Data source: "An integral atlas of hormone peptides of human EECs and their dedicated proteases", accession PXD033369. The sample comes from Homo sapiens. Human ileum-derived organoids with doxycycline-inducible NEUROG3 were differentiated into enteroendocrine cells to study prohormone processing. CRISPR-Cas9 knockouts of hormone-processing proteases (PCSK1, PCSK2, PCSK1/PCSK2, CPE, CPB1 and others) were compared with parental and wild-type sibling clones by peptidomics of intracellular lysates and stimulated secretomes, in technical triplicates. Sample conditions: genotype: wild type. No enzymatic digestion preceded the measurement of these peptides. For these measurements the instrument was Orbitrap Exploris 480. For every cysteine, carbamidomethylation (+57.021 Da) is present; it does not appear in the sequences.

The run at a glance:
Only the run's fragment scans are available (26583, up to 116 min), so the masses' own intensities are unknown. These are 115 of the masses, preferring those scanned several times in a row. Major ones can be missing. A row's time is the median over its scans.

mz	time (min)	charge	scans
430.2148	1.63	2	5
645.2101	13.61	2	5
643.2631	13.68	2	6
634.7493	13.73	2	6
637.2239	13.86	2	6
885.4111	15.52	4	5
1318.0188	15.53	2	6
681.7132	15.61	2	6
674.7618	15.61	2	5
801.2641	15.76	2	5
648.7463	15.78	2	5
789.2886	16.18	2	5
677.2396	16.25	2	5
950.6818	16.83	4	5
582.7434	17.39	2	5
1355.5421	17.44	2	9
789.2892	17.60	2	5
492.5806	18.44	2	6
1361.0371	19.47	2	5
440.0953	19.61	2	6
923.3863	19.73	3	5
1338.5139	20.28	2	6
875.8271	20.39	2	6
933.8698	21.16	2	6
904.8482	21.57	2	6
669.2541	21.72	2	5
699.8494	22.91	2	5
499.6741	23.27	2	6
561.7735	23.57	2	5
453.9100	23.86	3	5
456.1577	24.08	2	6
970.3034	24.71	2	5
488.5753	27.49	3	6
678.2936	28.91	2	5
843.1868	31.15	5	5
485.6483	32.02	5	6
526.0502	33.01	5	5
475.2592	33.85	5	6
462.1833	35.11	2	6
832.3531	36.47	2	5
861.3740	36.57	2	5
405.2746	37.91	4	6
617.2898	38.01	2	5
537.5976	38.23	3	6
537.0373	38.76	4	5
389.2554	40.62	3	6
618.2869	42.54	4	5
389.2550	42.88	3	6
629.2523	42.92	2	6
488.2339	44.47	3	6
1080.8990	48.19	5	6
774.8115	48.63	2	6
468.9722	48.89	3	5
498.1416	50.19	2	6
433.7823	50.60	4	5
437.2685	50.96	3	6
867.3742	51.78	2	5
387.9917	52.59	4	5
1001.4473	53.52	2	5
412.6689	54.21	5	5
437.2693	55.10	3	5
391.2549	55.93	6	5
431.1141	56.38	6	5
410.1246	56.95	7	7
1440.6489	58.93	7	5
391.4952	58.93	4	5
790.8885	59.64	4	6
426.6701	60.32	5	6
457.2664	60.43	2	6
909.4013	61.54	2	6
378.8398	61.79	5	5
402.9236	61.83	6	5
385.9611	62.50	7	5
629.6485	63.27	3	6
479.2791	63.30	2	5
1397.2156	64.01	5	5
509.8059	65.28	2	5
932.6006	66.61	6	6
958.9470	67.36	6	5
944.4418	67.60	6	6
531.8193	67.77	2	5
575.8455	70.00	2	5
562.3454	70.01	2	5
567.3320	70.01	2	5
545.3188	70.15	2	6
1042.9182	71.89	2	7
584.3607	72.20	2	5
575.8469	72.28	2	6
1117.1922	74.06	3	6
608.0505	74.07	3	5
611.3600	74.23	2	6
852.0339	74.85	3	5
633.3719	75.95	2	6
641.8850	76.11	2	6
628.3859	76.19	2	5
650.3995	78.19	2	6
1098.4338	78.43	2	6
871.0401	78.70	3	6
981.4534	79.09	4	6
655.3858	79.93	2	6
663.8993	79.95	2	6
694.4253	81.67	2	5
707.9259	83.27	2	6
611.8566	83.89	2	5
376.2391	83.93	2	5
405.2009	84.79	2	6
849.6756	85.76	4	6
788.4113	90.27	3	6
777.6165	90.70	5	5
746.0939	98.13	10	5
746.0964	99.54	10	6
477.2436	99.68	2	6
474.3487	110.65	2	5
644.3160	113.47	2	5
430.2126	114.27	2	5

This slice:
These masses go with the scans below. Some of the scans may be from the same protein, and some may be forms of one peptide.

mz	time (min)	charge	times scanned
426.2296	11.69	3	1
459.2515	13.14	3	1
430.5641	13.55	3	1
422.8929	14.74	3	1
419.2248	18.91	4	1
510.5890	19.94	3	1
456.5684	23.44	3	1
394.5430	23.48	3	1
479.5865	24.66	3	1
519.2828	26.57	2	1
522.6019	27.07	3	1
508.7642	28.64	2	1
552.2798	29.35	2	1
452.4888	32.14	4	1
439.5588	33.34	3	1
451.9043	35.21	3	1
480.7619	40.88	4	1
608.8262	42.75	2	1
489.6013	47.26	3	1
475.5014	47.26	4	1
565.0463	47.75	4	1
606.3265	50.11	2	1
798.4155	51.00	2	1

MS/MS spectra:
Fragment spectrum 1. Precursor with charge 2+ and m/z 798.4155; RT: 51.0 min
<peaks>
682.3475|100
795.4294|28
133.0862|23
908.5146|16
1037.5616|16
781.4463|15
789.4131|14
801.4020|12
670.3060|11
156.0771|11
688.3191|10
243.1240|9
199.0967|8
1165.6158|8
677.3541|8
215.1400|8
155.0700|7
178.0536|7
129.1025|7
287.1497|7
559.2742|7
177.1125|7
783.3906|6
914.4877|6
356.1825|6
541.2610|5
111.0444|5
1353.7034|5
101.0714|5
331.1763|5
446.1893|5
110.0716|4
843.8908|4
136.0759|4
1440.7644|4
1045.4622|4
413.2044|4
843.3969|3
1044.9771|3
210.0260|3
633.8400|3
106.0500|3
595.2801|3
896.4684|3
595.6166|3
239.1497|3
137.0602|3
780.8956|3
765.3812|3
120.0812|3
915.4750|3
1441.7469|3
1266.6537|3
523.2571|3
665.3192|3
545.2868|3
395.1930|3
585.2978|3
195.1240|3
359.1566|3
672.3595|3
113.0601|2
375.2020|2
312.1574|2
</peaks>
Interpretation: ELSTQEIIPCRIH, firm, 99%
Identified fragments:
mz,ion
101.07,imm. Q
110.07,imm. H
156.08,y1
215.14,a2
312.16,b3-H2O
359.16,int TQE
413.20,b4-H2O
446.19,int STQE
541.26,b5-H2O
559.27,b5
585.30,y4
633.84,y10++
665.32,y5-NH3
670.31,b6-H2O
677.35,y11++
682.35,y5
688.32,b6
783.39,b7-H2O
789.41,precursor-H2O++
795.43,y6
801.40,b7
896.47,b8-H2O
908.51,y7
914.49,b8
1037.56,y8
1165.62,y9
1266.65,y10
1353.70,y11
1440.76,b12

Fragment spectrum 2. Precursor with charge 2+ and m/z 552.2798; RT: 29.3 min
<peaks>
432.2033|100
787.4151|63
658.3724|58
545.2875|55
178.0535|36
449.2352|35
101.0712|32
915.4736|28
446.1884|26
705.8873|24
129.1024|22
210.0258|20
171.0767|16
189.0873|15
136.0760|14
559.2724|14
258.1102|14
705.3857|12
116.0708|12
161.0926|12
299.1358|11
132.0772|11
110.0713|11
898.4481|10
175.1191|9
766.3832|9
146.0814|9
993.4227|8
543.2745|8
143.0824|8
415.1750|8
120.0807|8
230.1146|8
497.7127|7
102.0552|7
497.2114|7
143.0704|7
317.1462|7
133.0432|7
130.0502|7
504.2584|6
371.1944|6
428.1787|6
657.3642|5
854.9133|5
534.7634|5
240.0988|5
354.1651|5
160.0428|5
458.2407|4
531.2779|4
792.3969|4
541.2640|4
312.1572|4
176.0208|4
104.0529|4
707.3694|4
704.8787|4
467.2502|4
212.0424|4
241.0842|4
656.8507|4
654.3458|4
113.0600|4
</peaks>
Interpretation: STQEIIPCR, firm, 99%
Identified fragments:
mz,ion
101.07,imm. Q
102.06,imm. E
133.04,imm. C(cam)
161.09,a2
171.08,b2-H2O
175.12,y1
189.09,b2
230.11,int TQ
240.10,int QE-H2O
258.11,int QE
299.14,b3-H2O
317.15,b3
371.19,int QEI
415.18,y3-NH3
428.18,b4-H2O
432.20,y3
446.19,b4
449.24,y7-H2O++
458.24,y7++
531.28,a5
541.26,b5-H2O
543.27,precursor-H2O++
545.29,y4
559.27,b5
654.35,b6-H2O
658.37,y5
787.42,y6
898.45,y7-NH3
915.47,y7

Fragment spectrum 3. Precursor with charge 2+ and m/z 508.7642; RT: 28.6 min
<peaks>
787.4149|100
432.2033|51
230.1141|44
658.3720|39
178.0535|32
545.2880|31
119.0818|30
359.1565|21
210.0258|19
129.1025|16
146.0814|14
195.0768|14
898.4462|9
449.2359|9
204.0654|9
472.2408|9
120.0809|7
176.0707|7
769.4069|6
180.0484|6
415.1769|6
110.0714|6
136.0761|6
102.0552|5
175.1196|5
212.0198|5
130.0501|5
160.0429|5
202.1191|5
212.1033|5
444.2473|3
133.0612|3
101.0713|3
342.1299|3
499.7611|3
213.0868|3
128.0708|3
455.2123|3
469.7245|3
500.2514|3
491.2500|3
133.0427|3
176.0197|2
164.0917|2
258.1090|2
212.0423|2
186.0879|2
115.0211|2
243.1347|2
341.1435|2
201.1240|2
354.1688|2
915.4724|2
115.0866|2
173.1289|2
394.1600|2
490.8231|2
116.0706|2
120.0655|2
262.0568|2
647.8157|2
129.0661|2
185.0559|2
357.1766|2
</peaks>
Relative to scan 2, the neutral mass is about 87.03 Da lighter. Shared peaks include scan 2's y1, y3, y4, y5, y6 and y7. Shifted by that mass: that scan's b3 to 230.11 (b2 here), b4 to 359.16 (b3 here), b5 to 472.24 (b4 here).
Interpretation: TQEIIPCR, firm, 99%
Identified fragments:
mz,ion
101.07,imm. Q
102.06,imm. E
133.04,imm. C(cam)
175.12,y1
202.12,a2
212.10,b2-H2O
213.09,b2-NH3
230.11,b2
243.13,int EI
258.11,int QE
341.14,b3-H2O
342.13,b3-NH3
359.16,b3
415.18,y3-NH3
432.20,y3
444.25,a4
449.24,y7-H2O++
455.21,b4-NH3
472.24,b4
499.76,precursor-H2O++
500.25,precursor-NH3++
545.29,y4
658.37,y5
769.41,y6-H2O
787.41,y6
898.45,y7-NH3
915.47,y7

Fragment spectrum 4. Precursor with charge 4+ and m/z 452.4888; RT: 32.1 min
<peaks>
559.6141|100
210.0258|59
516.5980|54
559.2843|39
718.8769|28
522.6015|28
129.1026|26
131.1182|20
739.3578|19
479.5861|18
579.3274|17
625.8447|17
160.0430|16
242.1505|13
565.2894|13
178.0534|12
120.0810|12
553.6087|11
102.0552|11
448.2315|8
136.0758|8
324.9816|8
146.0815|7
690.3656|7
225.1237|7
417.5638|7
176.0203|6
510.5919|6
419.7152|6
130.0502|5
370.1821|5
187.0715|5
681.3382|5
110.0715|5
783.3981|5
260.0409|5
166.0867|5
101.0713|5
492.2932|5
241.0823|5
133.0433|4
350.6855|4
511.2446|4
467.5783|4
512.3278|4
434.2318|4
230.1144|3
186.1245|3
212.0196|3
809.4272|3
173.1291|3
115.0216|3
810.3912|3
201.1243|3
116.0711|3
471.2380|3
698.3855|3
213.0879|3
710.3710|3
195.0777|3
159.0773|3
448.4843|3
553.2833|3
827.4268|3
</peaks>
Interpretation: LQEGEGRLGKCSARVF, firm, 99%
Identified fragments:
mz,ion
101.07,imm. Q
102.06,imm. E
120.08,imm. F
133.04,imm. C(cam)
166.09,y1
225.12,b2-NH3
242.15,b2
370.18,y6++
417.56,y11+++
434.23,y7++
448.23,precursor-NH3++++
448.48,precursor-NH3++++ isotope
479.59,y13+++
492.29,y4
522.60,y14+++
565.29,y15+++
579.33,y5
625.84,y11++
690.37,y12++
718.88,y13++
739.36,y6
783.40,y14++

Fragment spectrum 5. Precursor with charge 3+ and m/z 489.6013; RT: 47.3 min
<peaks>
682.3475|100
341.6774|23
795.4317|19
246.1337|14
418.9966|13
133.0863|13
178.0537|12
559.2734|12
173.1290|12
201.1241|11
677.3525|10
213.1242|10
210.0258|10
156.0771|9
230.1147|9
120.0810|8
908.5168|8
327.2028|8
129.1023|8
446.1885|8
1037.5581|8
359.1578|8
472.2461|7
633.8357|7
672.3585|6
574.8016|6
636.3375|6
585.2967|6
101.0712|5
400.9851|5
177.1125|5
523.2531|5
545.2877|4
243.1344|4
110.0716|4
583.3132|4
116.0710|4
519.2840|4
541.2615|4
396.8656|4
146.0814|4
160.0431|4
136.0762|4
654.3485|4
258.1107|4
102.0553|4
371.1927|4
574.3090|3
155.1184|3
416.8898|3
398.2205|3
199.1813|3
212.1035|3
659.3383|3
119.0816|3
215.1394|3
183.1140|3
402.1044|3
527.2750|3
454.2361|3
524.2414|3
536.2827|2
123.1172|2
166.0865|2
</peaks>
Against scan 1, the neutral mass is about 129.03 Da lighter. The peaks in common include scan 1's y1, y4, y5, y6, y7, y8, y10++ and y11++. Shifted by that mass: that scan's b6 to 559.27 (b5 here), b7 to 672.36 (b6 here).
Interpretation: LSTQEIIPCRIH, firm, 99%
Identified fragments:
mz,ion
101.07,imm. Q
102.06,imm. E
110.07,imm. H
156.08,y1
173.13,a2
183.11,b2-H2O
201.12,b2
212.10,int TQ-H2O
215.14,int EI-CO
230.11,int TQ
243.13,int EI
258.11,int QE
341.68,y5++
359.16,int TQE
371.19,int QEI
398.22,y6++
446.19,int STQE
519.28,y8++
527.28,int IPCR
541.26,b5-H2O
559.27,b5
574.31,y9-H2O++
574.80,y9-NH3++
583.31,y9++
585.30,y4
633.84,y10++
654.35,b6-H2O
672.36,b6
677.35,y11++
682.35,y5
795.43,y6
908.52,y7
1037.56,y8

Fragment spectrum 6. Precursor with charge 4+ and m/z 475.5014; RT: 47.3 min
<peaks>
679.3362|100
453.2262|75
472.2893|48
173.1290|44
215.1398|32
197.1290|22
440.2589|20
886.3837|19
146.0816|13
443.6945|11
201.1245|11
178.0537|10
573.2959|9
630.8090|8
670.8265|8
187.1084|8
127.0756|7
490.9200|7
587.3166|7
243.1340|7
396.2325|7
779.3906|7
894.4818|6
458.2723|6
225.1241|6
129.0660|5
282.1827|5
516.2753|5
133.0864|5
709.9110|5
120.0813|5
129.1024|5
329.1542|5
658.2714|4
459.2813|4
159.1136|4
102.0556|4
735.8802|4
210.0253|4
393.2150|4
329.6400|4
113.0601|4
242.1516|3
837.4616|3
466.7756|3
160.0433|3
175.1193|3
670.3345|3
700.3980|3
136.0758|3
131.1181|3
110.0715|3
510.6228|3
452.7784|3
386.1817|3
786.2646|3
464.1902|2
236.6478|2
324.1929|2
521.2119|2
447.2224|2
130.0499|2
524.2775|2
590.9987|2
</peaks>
Interpretation: EIVSIPDNHGHIDPSLR, firm, 99%
Identified fragments:
mz,ion
102.06,a1
110.07,imm. H
159.11,int VS-CO
173.13,int SI-CO
175.12,y1
187.11,int VS
201.12,int SI
215.14,a2
225.12,b2-H2O
236.65,y4++
243.13,b2
324.19,b3-H2O
453.23,y12+++
464.19,int PDNH
472.29,y4
490.92,y13+++
516.28,y9++
521.21,int PDNHG
573.30,y10++
587.32,y5
630.81,y11++
658.27,int PDNHGH
670.33,y12-H2O++
670.83,y12-NH3++
679.34,y12++
700.40,y6
735.88,y13++
779.39,y14++
837.46,y7
894.48,y8

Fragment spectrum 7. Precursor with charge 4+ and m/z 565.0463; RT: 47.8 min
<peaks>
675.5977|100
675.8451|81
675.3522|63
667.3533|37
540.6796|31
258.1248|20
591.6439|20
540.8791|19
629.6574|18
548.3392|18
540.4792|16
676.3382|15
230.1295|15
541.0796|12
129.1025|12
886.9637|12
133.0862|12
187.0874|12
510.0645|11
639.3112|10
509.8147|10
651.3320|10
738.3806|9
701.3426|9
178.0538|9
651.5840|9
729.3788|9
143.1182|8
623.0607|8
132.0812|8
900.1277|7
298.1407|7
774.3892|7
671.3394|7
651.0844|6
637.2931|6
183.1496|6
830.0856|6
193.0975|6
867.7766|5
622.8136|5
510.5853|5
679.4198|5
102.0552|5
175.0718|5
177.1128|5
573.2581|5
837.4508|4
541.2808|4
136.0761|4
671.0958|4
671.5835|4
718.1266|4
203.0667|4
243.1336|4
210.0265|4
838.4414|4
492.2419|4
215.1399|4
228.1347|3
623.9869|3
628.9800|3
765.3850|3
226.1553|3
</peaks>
Interpretation: AWINPKEGCKVHVVFSTER, firm, 99%
Identified fragments:
mz,ion
102.06,imm. E
230.13,a2
258.12,b2
492.24,y4
591.64,y15+++
629.66,y16+++
639.31,y5
667.35,y17+++
729.38,y18+++
738.38,y6
765.39,y13-H2O++
774.39,y13++
837.45,y7
838.44,y14++
886.96,y15++

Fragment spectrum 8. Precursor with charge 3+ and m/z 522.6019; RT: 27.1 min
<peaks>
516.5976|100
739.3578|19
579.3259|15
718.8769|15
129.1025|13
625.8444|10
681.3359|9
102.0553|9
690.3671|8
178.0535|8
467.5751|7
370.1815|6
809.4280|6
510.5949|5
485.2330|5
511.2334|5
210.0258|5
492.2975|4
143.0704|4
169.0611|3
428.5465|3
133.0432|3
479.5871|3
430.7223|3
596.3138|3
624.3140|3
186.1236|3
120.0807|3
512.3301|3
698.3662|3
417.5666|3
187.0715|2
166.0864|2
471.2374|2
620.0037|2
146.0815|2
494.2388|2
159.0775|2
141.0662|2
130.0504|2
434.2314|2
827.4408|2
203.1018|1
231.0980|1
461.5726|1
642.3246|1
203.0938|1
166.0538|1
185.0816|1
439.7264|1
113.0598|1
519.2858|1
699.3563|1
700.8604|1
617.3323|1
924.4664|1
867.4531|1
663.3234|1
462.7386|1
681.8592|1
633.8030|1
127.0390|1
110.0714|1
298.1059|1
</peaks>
Relative to scan 4, this peptide measures about 241.14 Da lighter. Shared peaks include that scan's y6, y6++, y7++, y11++, y11+++, y12++, y13++ and y13+++.
Interpretation: EGEGRLGKCSARVF, firm, 99%
Identified fragments:
mz,ion
102.06,a1
120.08,imm. F
133.04,imm. C(cam)
159.08,a2
166.09,y1
169.06,b2-H2O
186.12,int GK
187.07,b2
298.11,b3-H2O
370.18,y6++
417.57,y11+++
434.23,y7++
462.74,y8++
479.59,y13+++
485.23,b9-H2O++
492.30,y4
494.24,b9++
511.23,b5-H2O
516.60,precursor-H2O+++
519.29,y9++
579.33,y5
617.33,y11-NH3++
624.31,b6-H2O
625.84,y11++
642.32,b6
681.34,b7-H2O
681.86,y12-NH3++
690.37,y12++
700.86,b13++
718.88,y13++
739.36,y6
809.43,b8-H2O
827.44,b8
867.45,y7
924.47,y8

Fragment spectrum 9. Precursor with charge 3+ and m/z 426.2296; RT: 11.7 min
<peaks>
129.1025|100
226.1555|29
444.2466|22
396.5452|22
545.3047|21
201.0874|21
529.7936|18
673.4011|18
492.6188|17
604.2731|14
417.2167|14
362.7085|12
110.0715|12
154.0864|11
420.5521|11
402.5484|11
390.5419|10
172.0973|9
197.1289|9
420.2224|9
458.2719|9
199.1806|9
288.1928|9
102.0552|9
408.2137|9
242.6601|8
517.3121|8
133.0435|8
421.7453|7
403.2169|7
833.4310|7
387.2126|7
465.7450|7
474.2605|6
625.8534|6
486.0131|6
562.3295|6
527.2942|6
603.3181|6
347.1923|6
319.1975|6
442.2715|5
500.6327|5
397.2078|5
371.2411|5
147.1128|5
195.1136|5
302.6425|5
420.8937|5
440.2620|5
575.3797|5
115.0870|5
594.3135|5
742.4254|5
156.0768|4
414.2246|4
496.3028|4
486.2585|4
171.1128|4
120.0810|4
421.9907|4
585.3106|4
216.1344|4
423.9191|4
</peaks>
Interpretation: RITSSKCPKEA, firm, 99%
Identified fragments:
mz,ion
102.06,imm. E
133.04,imm. C(cam)
201.09,y2-H2O
302.64,y5++
347.19,y3
371.24,b3
408.21,b7-H2O++
417.22,b7++
420.22,precursor-H2O+++
420.55,precursor-NH3+++
440.26,b4-H2O
444.25,y4
458.27,b4
465.75,b8++
517.31,a5
527.29,b5-H2O
529.79,b9++
545.30,b5
585.31,b10-H2O++
594.31,b10++
604.27,y5
673.40,b6
833.43,b7

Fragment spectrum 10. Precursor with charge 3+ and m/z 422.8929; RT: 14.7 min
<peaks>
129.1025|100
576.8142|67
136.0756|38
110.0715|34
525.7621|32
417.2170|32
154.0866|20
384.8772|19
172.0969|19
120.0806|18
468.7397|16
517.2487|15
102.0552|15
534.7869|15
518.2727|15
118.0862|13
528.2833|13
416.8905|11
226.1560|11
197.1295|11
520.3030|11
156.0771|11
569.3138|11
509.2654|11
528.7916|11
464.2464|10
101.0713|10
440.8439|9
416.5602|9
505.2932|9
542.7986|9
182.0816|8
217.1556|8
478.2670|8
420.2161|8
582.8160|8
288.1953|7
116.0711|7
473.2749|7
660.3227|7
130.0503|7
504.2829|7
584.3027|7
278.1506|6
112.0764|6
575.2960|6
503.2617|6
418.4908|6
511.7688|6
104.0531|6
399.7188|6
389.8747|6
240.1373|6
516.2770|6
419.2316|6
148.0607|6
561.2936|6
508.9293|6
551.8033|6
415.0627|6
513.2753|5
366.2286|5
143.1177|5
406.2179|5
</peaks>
Interpretation: NPKEGCKVHVV, firm, 99%
Identified fragments:
mz,ion
102.06,imm. E
110.07,imm. H
118.09,y1
217.16,y2
384.88,y10+++
399.72,y7++
416.89,precursor-H2O+++
417.22,precursor-NH3+++
517.25,b9-NH3++
525.76,b9++
528.28,y9++
575.30,b10++
576.81,y10++

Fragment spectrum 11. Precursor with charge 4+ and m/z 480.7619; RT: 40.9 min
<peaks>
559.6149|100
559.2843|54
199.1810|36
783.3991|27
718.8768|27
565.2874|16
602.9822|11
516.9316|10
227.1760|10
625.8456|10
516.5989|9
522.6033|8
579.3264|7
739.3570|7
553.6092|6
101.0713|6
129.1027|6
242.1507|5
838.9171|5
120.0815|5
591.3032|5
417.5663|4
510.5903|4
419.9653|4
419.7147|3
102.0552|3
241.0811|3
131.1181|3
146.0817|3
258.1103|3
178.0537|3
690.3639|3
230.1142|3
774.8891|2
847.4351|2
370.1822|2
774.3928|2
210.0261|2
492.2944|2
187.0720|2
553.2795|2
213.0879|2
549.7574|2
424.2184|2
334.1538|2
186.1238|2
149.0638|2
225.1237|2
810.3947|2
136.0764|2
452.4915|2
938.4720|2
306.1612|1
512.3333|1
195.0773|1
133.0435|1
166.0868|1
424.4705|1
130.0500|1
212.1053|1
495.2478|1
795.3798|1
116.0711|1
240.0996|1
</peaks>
Against scan 4, this peptide measures about 113.09 Da heavier. Recurring here: scan 4's y6++, y11++, y11+++, y12++, y13++, y14++, y14+++ and y15+++.
Interpretation: LLQEGEGRLGKCSARVF, firm, 99%
Identified fragments:
mz,ion
101.07,imm. Q
102.06,imm. E
120.08,imm. F
133.04,imm. C(cam)
166.09,y1
186.12,int GK
187.07,int EG
199.18,a2
227.18,b2
230.11,int QE-CO
240.10,int QE-H2O
242.15,int LQ
258.11,int QE
370.18,y6++
417.57,y11+++
424.22,y15++++
424.47,y15++++ isotope
452.49,y16++++
492.29,y4
522.60,y14+++
565.29,y15+++
579.33,y5
602.98,y16+++
625.85,y11++
690.36,y12++
718.88,y13++
739.36,y6
774.39,y14-H2O++
774.89,y14-NH3++
783.40,y14++
838.92,y15-NH3++
847.44,y15++

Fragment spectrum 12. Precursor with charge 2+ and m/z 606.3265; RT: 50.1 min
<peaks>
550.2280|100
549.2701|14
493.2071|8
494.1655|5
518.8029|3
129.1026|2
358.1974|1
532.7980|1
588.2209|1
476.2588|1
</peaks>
Interpretation: [-17.0265]-QMKQLKNPLE, good, 90%
Identified fragments:
mz,ion
358.20,y3
476.26,b8++
532.80,b9++

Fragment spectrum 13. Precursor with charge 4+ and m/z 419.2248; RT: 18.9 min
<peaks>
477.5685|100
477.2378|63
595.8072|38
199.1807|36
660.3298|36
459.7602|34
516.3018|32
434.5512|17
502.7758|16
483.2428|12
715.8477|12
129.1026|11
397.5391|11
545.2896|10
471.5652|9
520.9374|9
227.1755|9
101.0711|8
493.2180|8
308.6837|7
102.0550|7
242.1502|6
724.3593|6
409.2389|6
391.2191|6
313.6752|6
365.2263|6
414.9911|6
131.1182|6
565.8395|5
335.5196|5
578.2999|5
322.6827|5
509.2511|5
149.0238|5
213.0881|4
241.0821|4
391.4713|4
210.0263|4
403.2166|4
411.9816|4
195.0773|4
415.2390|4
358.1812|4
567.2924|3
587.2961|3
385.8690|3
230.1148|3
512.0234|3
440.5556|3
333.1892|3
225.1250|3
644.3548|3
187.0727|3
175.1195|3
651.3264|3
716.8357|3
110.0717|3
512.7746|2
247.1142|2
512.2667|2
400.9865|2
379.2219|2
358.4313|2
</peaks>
Against scan 11, the neutral mass is about 246.15 Da lighter. Shared peaks include scan 11's b2. Moved by the same mass, divided by the ion's charge: that scan's y6 to 493.22 (y4 here), y6++ to 247.11 (y4++ here), y11++ to 502.78 (y9++ here), y11+++ to 335.52 (y9+++ here), y12++ to 567.29 (y10++ here).
Interpretation: LLQEGEGRLGKCSAR, firm, 99%
Identified fragments:
mz,ion
101.07,imm. Q
102.06,imm. E
175.12,y1
199.18,a2
227.18,b2
247.11,y4++
333.19,y3
335.52,y9+++
397.54,y11+++
440.56,y12+++
483.24,y13+++
493.22,y4
502.78,y9++
520.94,y14+++
567.29,y10++
587.30,y11-NH3++
595.81,y11++
651.33,y12-H2O++
660.33,y12++
715.85,y13-NH3++
724.36,y13++

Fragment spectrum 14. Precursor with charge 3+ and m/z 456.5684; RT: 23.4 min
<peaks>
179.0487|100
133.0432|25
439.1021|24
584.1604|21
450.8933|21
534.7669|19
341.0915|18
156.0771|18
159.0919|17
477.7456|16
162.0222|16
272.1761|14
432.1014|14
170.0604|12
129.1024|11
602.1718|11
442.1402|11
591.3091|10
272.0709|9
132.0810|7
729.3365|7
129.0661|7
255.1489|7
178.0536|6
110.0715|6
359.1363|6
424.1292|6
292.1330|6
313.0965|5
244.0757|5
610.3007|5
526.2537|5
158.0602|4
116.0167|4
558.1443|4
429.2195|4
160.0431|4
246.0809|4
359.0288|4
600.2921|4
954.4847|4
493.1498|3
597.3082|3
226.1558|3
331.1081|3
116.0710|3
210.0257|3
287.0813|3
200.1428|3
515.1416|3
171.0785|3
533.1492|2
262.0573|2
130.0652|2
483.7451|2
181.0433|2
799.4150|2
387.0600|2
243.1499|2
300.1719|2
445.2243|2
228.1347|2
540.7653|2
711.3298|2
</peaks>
Interpretation: WINPKEGCKVH, firm, 99%
Identified fragments:
mz,ion
110.07,imm. H
133.04,imm. C(cam)
156.08,y1
159.09,imm. W
255.15,y2
272.18,a2
300.17,b2
429.22,y7++
445.22,int GCKV
450.89,precursor-NH3+++
477.75,y8++
534.77,y9++
591.31,y10++
600.29,y5
711.33,y6-H2O
729.34,y6
954.48,y8

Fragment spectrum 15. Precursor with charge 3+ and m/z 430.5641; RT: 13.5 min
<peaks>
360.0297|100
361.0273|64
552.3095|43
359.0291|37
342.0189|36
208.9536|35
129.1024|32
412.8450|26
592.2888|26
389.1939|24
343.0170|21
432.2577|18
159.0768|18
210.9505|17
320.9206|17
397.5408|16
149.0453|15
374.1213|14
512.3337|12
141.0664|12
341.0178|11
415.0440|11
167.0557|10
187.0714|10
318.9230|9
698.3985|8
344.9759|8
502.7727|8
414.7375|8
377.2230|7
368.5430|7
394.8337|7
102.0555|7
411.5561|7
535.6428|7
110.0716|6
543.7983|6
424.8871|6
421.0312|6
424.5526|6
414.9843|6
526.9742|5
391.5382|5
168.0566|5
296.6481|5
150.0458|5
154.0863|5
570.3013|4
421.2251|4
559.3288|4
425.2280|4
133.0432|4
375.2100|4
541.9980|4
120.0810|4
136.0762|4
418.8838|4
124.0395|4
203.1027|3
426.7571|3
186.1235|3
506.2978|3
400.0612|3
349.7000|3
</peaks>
Interpretation: GEGRLGKCSARV, good, 90%
Identified fragments:
mz,ion
102.06,imm. E
133.04,imm. C(cam)
159.08,a2
187.07,b2
296.65,y5++
349.70,b7++
368.54,y10+++
411.56,y11+++
424.89,precursor-NH3+++
432.26,y4
543.80,y10-NH3++
552.31,y10++
570.30,b6
592.29,y5
698.40,b7

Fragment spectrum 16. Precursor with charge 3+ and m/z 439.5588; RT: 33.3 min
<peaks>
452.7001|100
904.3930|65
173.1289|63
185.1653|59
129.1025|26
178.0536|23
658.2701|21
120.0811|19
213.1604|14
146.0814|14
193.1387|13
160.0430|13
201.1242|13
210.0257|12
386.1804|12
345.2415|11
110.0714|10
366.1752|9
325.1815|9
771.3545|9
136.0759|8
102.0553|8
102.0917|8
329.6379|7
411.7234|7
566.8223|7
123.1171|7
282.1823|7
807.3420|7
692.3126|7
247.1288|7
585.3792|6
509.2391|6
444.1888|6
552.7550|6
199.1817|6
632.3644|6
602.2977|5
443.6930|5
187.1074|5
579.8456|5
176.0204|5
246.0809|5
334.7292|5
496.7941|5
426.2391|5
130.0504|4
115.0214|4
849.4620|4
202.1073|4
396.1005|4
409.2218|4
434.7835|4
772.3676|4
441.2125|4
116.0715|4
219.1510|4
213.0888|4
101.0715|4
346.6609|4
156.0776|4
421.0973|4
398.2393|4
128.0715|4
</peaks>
Interpretation: IVSIPDNHGHID, firm, 99%
Identified fragments:
mz,ion
110.07,imm. H
173.13,int SI-CO
185.17,a2
187.11,int VS
201.12,int SI
213.09,int PD
213.16,b2
247.13,y2
282.18,b3-H2O
346.66,y6++
366.18,y3-H2O
441.21,y4
443.69,y8-H2O++
444.19,y8-NH3++
452.70,y8++
509.24,y9++
552.76,y10++
602.30,y11++
658.27,int PDNHGH
692.31,y6
807.34,y7
904.39,y8

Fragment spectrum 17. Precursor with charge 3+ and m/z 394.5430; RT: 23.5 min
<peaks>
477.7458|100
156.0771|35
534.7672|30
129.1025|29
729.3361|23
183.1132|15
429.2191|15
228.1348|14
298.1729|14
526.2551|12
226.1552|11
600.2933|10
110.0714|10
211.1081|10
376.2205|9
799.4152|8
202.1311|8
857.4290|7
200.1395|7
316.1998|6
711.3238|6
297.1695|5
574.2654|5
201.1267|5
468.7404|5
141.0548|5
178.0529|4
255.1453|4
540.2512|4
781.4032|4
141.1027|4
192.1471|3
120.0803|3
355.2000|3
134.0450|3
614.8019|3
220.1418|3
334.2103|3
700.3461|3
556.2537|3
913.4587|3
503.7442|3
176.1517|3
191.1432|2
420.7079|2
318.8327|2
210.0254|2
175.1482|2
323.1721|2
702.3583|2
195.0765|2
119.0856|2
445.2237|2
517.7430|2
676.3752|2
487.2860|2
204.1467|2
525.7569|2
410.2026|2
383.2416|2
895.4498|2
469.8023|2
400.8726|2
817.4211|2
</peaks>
Relative to scan 14, this peptide measures about 186.08 Da lighter. Shared peaks include scan 14's y1, y2, y5, y6, y7++, y8++ and y9++.
Interpretation: INPKEGCKVH, firm, 99%
Identified fragments:
mz,ion
110.07,imm. H
156.08,y1
200.14,a2
211.11,b2-NH3
226.16,int PK
228.13,b2
255.15,y2
318.83,y8+++
355.20,int PKE
383.24,y3
420.71,y7-NH3++
429.22,y7++
445.22,int GCKV
468.74,y8-H2O++
477.75,y8++
525.76,y9-H2O++
526.26,y9-NH3++
534.77,y9++
600.29,y5
700.35,int PKEGCK
711.32,y6-H2O
729.34,y6
857.43,y7

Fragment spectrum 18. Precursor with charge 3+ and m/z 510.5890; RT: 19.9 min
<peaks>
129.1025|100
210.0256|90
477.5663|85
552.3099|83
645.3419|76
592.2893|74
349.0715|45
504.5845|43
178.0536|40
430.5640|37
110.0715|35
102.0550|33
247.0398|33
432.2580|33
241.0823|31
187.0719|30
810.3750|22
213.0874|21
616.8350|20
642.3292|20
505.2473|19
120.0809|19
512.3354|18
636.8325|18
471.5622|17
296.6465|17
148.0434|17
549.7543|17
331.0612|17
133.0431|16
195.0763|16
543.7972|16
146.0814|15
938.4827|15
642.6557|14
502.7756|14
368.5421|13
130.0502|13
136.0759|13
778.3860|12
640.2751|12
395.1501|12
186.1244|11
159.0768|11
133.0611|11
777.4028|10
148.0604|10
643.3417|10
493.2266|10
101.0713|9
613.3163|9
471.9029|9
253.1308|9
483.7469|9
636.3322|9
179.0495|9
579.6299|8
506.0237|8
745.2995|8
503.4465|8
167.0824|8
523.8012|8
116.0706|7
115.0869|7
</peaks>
Relative to scan 15, this peptide measures about 240.07 Da heavier. Recurring here: scan 15's y4, y5, y5++ and y10++. Moved by the same mass: that scan's b6 to 810.38 (b8 here).
Interpretation: [-17.0265]-QEGEGRLGKCSARV, firm, 99%
Identified fragments:
mz,ion
101.07,imm. Q
102.06,imm. E
133.04,imm. C(cam)
213.09,a2
241.08,b2
296.65,y5++
430.56,y12+++
432.26,y4
504.58,precursor-H2O+++
523.80,y9++
543.80,y10-NH3++
549.75,b10++
552.31,y10++
592.29,y5
616.84,y11++
636.33,y12-H2O++
636.83,y12-NH3++
640.28,b6
645.34,y12++
777.40,y7
810.38,b8

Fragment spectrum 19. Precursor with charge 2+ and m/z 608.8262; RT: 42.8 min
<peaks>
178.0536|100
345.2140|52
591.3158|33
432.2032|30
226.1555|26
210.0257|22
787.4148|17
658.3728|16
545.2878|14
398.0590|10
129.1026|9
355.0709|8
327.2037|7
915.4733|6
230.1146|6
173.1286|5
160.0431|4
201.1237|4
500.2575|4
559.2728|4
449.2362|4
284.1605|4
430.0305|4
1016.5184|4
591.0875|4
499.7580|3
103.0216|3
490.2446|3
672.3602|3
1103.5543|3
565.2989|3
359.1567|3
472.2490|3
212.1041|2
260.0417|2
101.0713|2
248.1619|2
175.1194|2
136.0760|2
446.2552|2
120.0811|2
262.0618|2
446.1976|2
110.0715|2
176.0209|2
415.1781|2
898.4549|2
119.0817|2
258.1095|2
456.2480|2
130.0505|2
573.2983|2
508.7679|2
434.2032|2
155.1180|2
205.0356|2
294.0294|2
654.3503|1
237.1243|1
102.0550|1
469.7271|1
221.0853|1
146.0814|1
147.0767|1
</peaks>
Relative to scan 2, the neutral mass is about 113.09 Da heavier. Shared peaks include that scan's y1, y3, y4, y5, y6 and y7. Shifted by that mass: scan 2's b4 to 559.27 (b5 here), b5 to 672.36 (b6 here).
Interpretation: LSTQEIIPCR, firm, 99%
Identified fragments:
mz,ion
101.07,imm. Q
102.06,imm. E
173.13,a2
175.12,y1
201.12,b2
284.16,b3-H2O
359.16,int TQE
415.18,y3-NH3
432.20,y3
449.24,y7-H2O++
499.76,y8-H2O++
500.26,y8-H2O++ isotope
508.77,y8++
545.29,y4
559.27,b5
654.35,b6-H2O
658.37,y5
672.36,b6
787.41,y6
898.45,y7-NH3
915.47,y7
1016.52,y8
1103.55,y9

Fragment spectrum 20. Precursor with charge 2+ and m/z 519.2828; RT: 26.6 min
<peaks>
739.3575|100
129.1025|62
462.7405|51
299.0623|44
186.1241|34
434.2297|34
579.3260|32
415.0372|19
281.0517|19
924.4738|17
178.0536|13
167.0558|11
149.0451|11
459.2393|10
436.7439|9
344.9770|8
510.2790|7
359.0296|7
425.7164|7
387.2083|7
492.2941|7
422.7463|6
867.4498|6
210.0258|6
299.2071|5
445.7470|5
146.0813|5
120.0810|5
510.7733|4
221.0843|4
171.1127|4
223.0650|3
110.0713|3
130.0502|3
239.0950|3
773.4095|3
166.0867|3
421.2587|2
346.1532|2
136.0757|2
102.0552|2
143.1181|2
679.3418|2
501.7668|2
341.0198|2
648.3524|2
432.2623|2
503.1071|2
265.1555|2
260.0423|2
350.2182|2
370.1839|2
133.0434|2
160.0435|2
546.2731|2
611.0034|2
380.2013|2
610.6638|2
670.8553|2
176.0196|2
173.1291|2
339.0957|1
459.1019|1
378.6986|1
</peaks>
Compared with scan 8, the neutral mass is about 528.23 Da lighter. The peaks in common include scan 8's y4, y5, y6, y6++, y7, y7++, y8 and y8++. Moved by the same mass, divided by the ion's charge: scan 8's b8 to 299.21 (b3 here), b13++ to 436.74 (b8++ here).
Interpretation: LGKCSARVF, firm, 99%
Identified fragments:
mz,ion
120.08,imm. F
133.04,imm. C(cam)
143.12,a2
166.09,y1
171.11,b2
186.12,int GK
265.16,y2
299.21,b3
346.15,int GKC
370.18,y6++
378.70,b7-NH3++
387.21,b7++
421.26,y3
425.72,y7-NH3++
434.23,y7++
436.74,b8++
459.24,b4
462.74,y8++
492.29,y4
510.28,precursor-H2O++
510.77,precursor-NH3++
546.27,b5
579.33,y5
739.36,y6
773.41,b7
867.45,y7
924.47,y8

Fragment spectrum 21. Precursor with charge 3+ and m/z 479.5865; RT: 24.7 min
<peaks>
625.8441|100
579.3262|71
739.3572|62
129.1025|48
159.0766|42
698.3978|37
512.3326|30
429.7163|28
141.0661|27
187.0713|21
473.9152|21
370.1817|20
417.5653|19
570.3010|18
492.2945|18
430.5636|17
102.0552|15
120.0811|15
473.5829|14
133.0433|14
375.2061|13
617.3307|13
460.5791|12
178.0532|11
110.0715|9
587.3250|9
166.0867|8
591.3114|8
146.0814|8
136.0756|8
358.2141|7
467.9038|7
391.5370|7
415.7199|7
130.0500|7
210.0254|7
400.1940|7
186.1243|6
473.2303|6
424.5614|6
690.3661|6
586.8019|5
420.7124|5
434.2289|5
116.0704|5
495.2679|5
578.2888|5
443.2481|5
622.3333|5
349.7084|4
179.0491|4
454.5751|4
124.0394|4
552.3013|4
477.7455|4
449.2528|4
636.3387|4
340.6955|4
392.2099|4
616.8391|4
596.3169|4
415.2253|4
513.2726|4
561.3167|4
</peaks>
Against scan 8, this peptide measures about 129.05 Da lighter. Shared peaks include scan 8's y4, y5, y6, y6++, y7++, y11++, y11+++ and y12++. Moved by the same mass, divided by the ion's charge: that scan's b8 to 698.40 (b7 here), b9++ to 429.72 (b8++ here), b13++ to 636.34 (b12++ here).
Interpretation: GEGRLGKCSARVF, firm, 99%
Identified fragments:
mz,ion
102.06,imm. E
120.08,imm. F
133.04,imm. C(cam)
159.08,a2
166.09,y1
186.12,int GK
187.07,b2
340.70,b7-H2O++
370.18,y6++
400.19,b4
417.57,y11+++
420.71,b8-H2O++
429.72,b8++
434.23,y7++
460.58,y12+++
473.23,b9++
473.58,precursor-H2O+++
473.92,precursor-NH3+++
492.29,y4
495.27,b5-H2O
561.32,y5-H2O
570.30,b6
578.29,b11-NH3++
579.33,y5
586.80,b11++
616.84,y11-H2O++
617.33,y11-NH3++
625.84,y11++
636.34,b12++
690.37,y12++
698.40,b7
739.36,y6

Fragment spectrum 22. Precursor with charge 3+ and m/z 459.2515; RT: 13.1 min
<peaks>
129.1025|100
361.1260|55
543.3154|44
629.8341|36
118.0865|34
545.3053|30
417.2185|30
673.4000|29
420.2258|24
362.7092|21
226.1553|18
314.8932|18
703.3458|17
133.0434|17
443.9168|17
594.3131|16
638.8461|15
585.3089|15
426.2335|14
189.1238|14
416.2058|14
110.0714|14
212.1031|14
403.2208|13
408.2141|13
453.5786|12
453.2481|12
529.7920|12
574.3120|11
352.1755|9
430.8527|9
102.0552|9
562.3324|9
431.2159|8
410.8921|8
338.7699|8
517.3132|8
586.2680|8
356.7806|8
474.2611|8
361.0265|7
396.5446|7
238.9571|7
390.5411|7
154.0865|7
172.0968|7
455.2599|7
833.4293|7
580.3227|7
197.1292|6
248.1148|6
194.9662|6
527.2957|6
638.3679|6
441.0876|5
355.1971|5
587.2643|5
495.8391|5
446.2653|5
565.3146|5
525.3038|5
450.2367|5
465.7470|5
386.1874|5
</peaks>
Against scan 9, this peptide measures about 99.07 Da heavier. The peaks in common include scan 9's b5, b6, b7, b7++, b8++, b9++ and b10++. Moved by the same mass, divided by the ion's charge: that scan's y3 to 446.27 (y4 here), y4 to 543.32 (y5 here), y5 to 703.35 (y6 here), y5++ to 352.18 (y6++ here).
Interpretation: RITSSKCPKEAV, firm, 99%
Identified fragments:
mz,ion
102.06,imm. E
118.09,y1
133.04,imm. C(cam)
189.12,y2
352.18,y6++
355.20,int PKE
386.19,int KCP
408.21,b7-H2O++
417.22,b7++
426.23,int PKEA
446.27,y4
453.25,precursor-H2O+++
453.58,precursor-NH3+++
465.75,b8++
517.31,a5
525.30,y5-H2O
527.30,b5-H2O
529.79,b9++
543.32,y5
545.31,b5
585.31,b10-H2O++
594.31,b10++
629.83,b11++
673.40,b6
703.35,y6
833.43,b7

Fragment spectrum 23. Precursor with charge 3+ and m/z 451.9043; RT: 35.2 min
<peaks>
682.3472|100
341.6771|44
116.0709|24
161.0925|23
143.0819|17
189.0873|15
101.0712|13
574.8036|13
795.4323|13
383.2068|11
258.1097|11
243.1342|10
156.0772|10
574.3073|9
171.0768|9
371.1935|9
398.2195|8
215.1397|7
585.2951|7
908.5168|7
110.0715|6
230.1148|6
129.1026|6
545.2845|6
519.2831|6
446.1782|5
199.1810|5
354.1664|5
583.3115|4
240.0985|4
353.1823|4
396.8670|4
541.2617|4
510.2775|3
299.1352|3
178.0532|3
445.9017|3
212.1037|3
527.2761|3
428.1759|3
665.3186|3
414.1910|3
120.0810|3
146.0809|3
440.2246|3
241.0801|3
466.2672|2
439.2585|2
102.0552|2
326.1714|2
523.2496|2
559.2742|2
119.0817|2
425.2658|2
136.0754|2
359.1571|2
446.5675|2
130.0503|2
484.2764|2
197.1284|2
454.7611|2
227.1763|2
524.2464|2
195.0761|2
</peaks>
Compared with scan 5, this peptide measures about 113.09 Da lighter. Shared peaks include scan 5's y4, y5, y5++, y6, y6++, y7, y8++ and y9++. Moved by the same mass: that scan's b6 to 559.27 (b5 here).
Interpretation: STQEIIPCRIH, firm, 99%
Identified fragments:
mz,ion
101.07,imm. Q
102.06,imm. E
110.07,imm. H
156.08,y1
161.09,a2
171.08,b2-H2O
189.09,b2
199.18,int II-CO
212.10,int TQ-H2O
215.14,int EI-CO
227.18,int II
230.11,int TQ
240.10,int QE-H2O
243.13,int EI
258.11,int QE
299.14,b3-H2O
341.68,y5++
353.18,int QEI-H2O
359.16,int TQE
371.19,int QEI
398.22,y6++
414.19,int PCR
425.27,y3
428.18,b4-H2O
445.90,precursor-H2O+++
454.76,y7++
484.28,int QEII
510.28,y8-H2O++
519.28,y8++
527.28,int IPCR
541.26,b5-H2O
559.27,b5
574.31,y9-H2O++
574.80,y9-NH3++
583.31,y9++
585.30,y4
665.32,y5-NH3
682.35,y5
795.43,y6
908.52,y7

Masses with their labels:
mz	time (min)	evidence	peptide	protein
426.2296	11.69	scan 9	RITSSKCPKEA	CCL2
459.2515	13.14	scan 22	RITSSKCPKEAV	CCL2
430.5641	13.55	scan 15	GEGRLGKCSARV	RARRES1
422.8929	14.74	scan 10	NPKEGCKVHVV	RARRES1
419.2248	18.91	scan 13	LLQEGEGRLGKCSAR	RARRES1
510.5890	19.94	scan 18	[-17.0265]-QEGEGRLGKCSARV	RARRES1
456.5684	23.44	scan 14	WINPKEGCKVH	RARRES1
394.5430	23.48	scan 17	INPKEGCKVH	RARRES1
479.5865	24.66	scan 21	GEGRLGKCSARVF	RARRES1
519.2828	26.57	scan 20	LGKCSARVF	RARRES1
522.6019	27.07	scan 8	EGEGRLGKCSARVF	RARRES1
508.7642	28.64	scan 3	TQEIIPCR	RARRES1
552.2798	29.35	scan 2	STQEIIPCR	RARRES1
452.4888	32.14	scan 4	LQEGEGRLGKCSARVF	RARRES1
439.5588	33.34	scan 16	IVSIPDNHGHID	RARRES1
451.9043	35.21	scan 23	STQEIIPCRIH	RARRES1
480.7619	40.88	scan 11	LLQEGEGRLGKCSARVF	RARRES1
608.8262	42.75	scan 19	LSTQEIIPCR	RARRES1
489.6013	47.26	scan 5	LSTQEIIPCRIH	RARRES1
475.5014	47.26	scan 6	EIVSIPDNHGHIDPSLR	RARRES1
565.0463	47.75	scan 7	AWINPKEGCKVHVVFSTER	RARRES1
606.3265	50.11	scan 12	[-17.0265]-QMKQLKNPLE	RARRES1
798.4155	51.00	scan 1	ELSTQEIIPCRIH	RARRES1

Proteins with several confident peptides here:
- Scans 1, 2, 3, 4, 5, 6, 7, 8, 10, 11, 12, 13, 14, 15, 16, 17, 18, 19, 20, 21 and 23: 21 peptides of Retinoic acid receptor responder protein 1 (RARRES1, P49788). These scans cover residues 91-109, 115-131, 164-189 and 241-253 of its 294 residues.
- Scans 9 and 22: 2 peptides of C-C motif chemokine 2 (CCL2, P13500). These scans cover residues 53-64 of its 99 residues.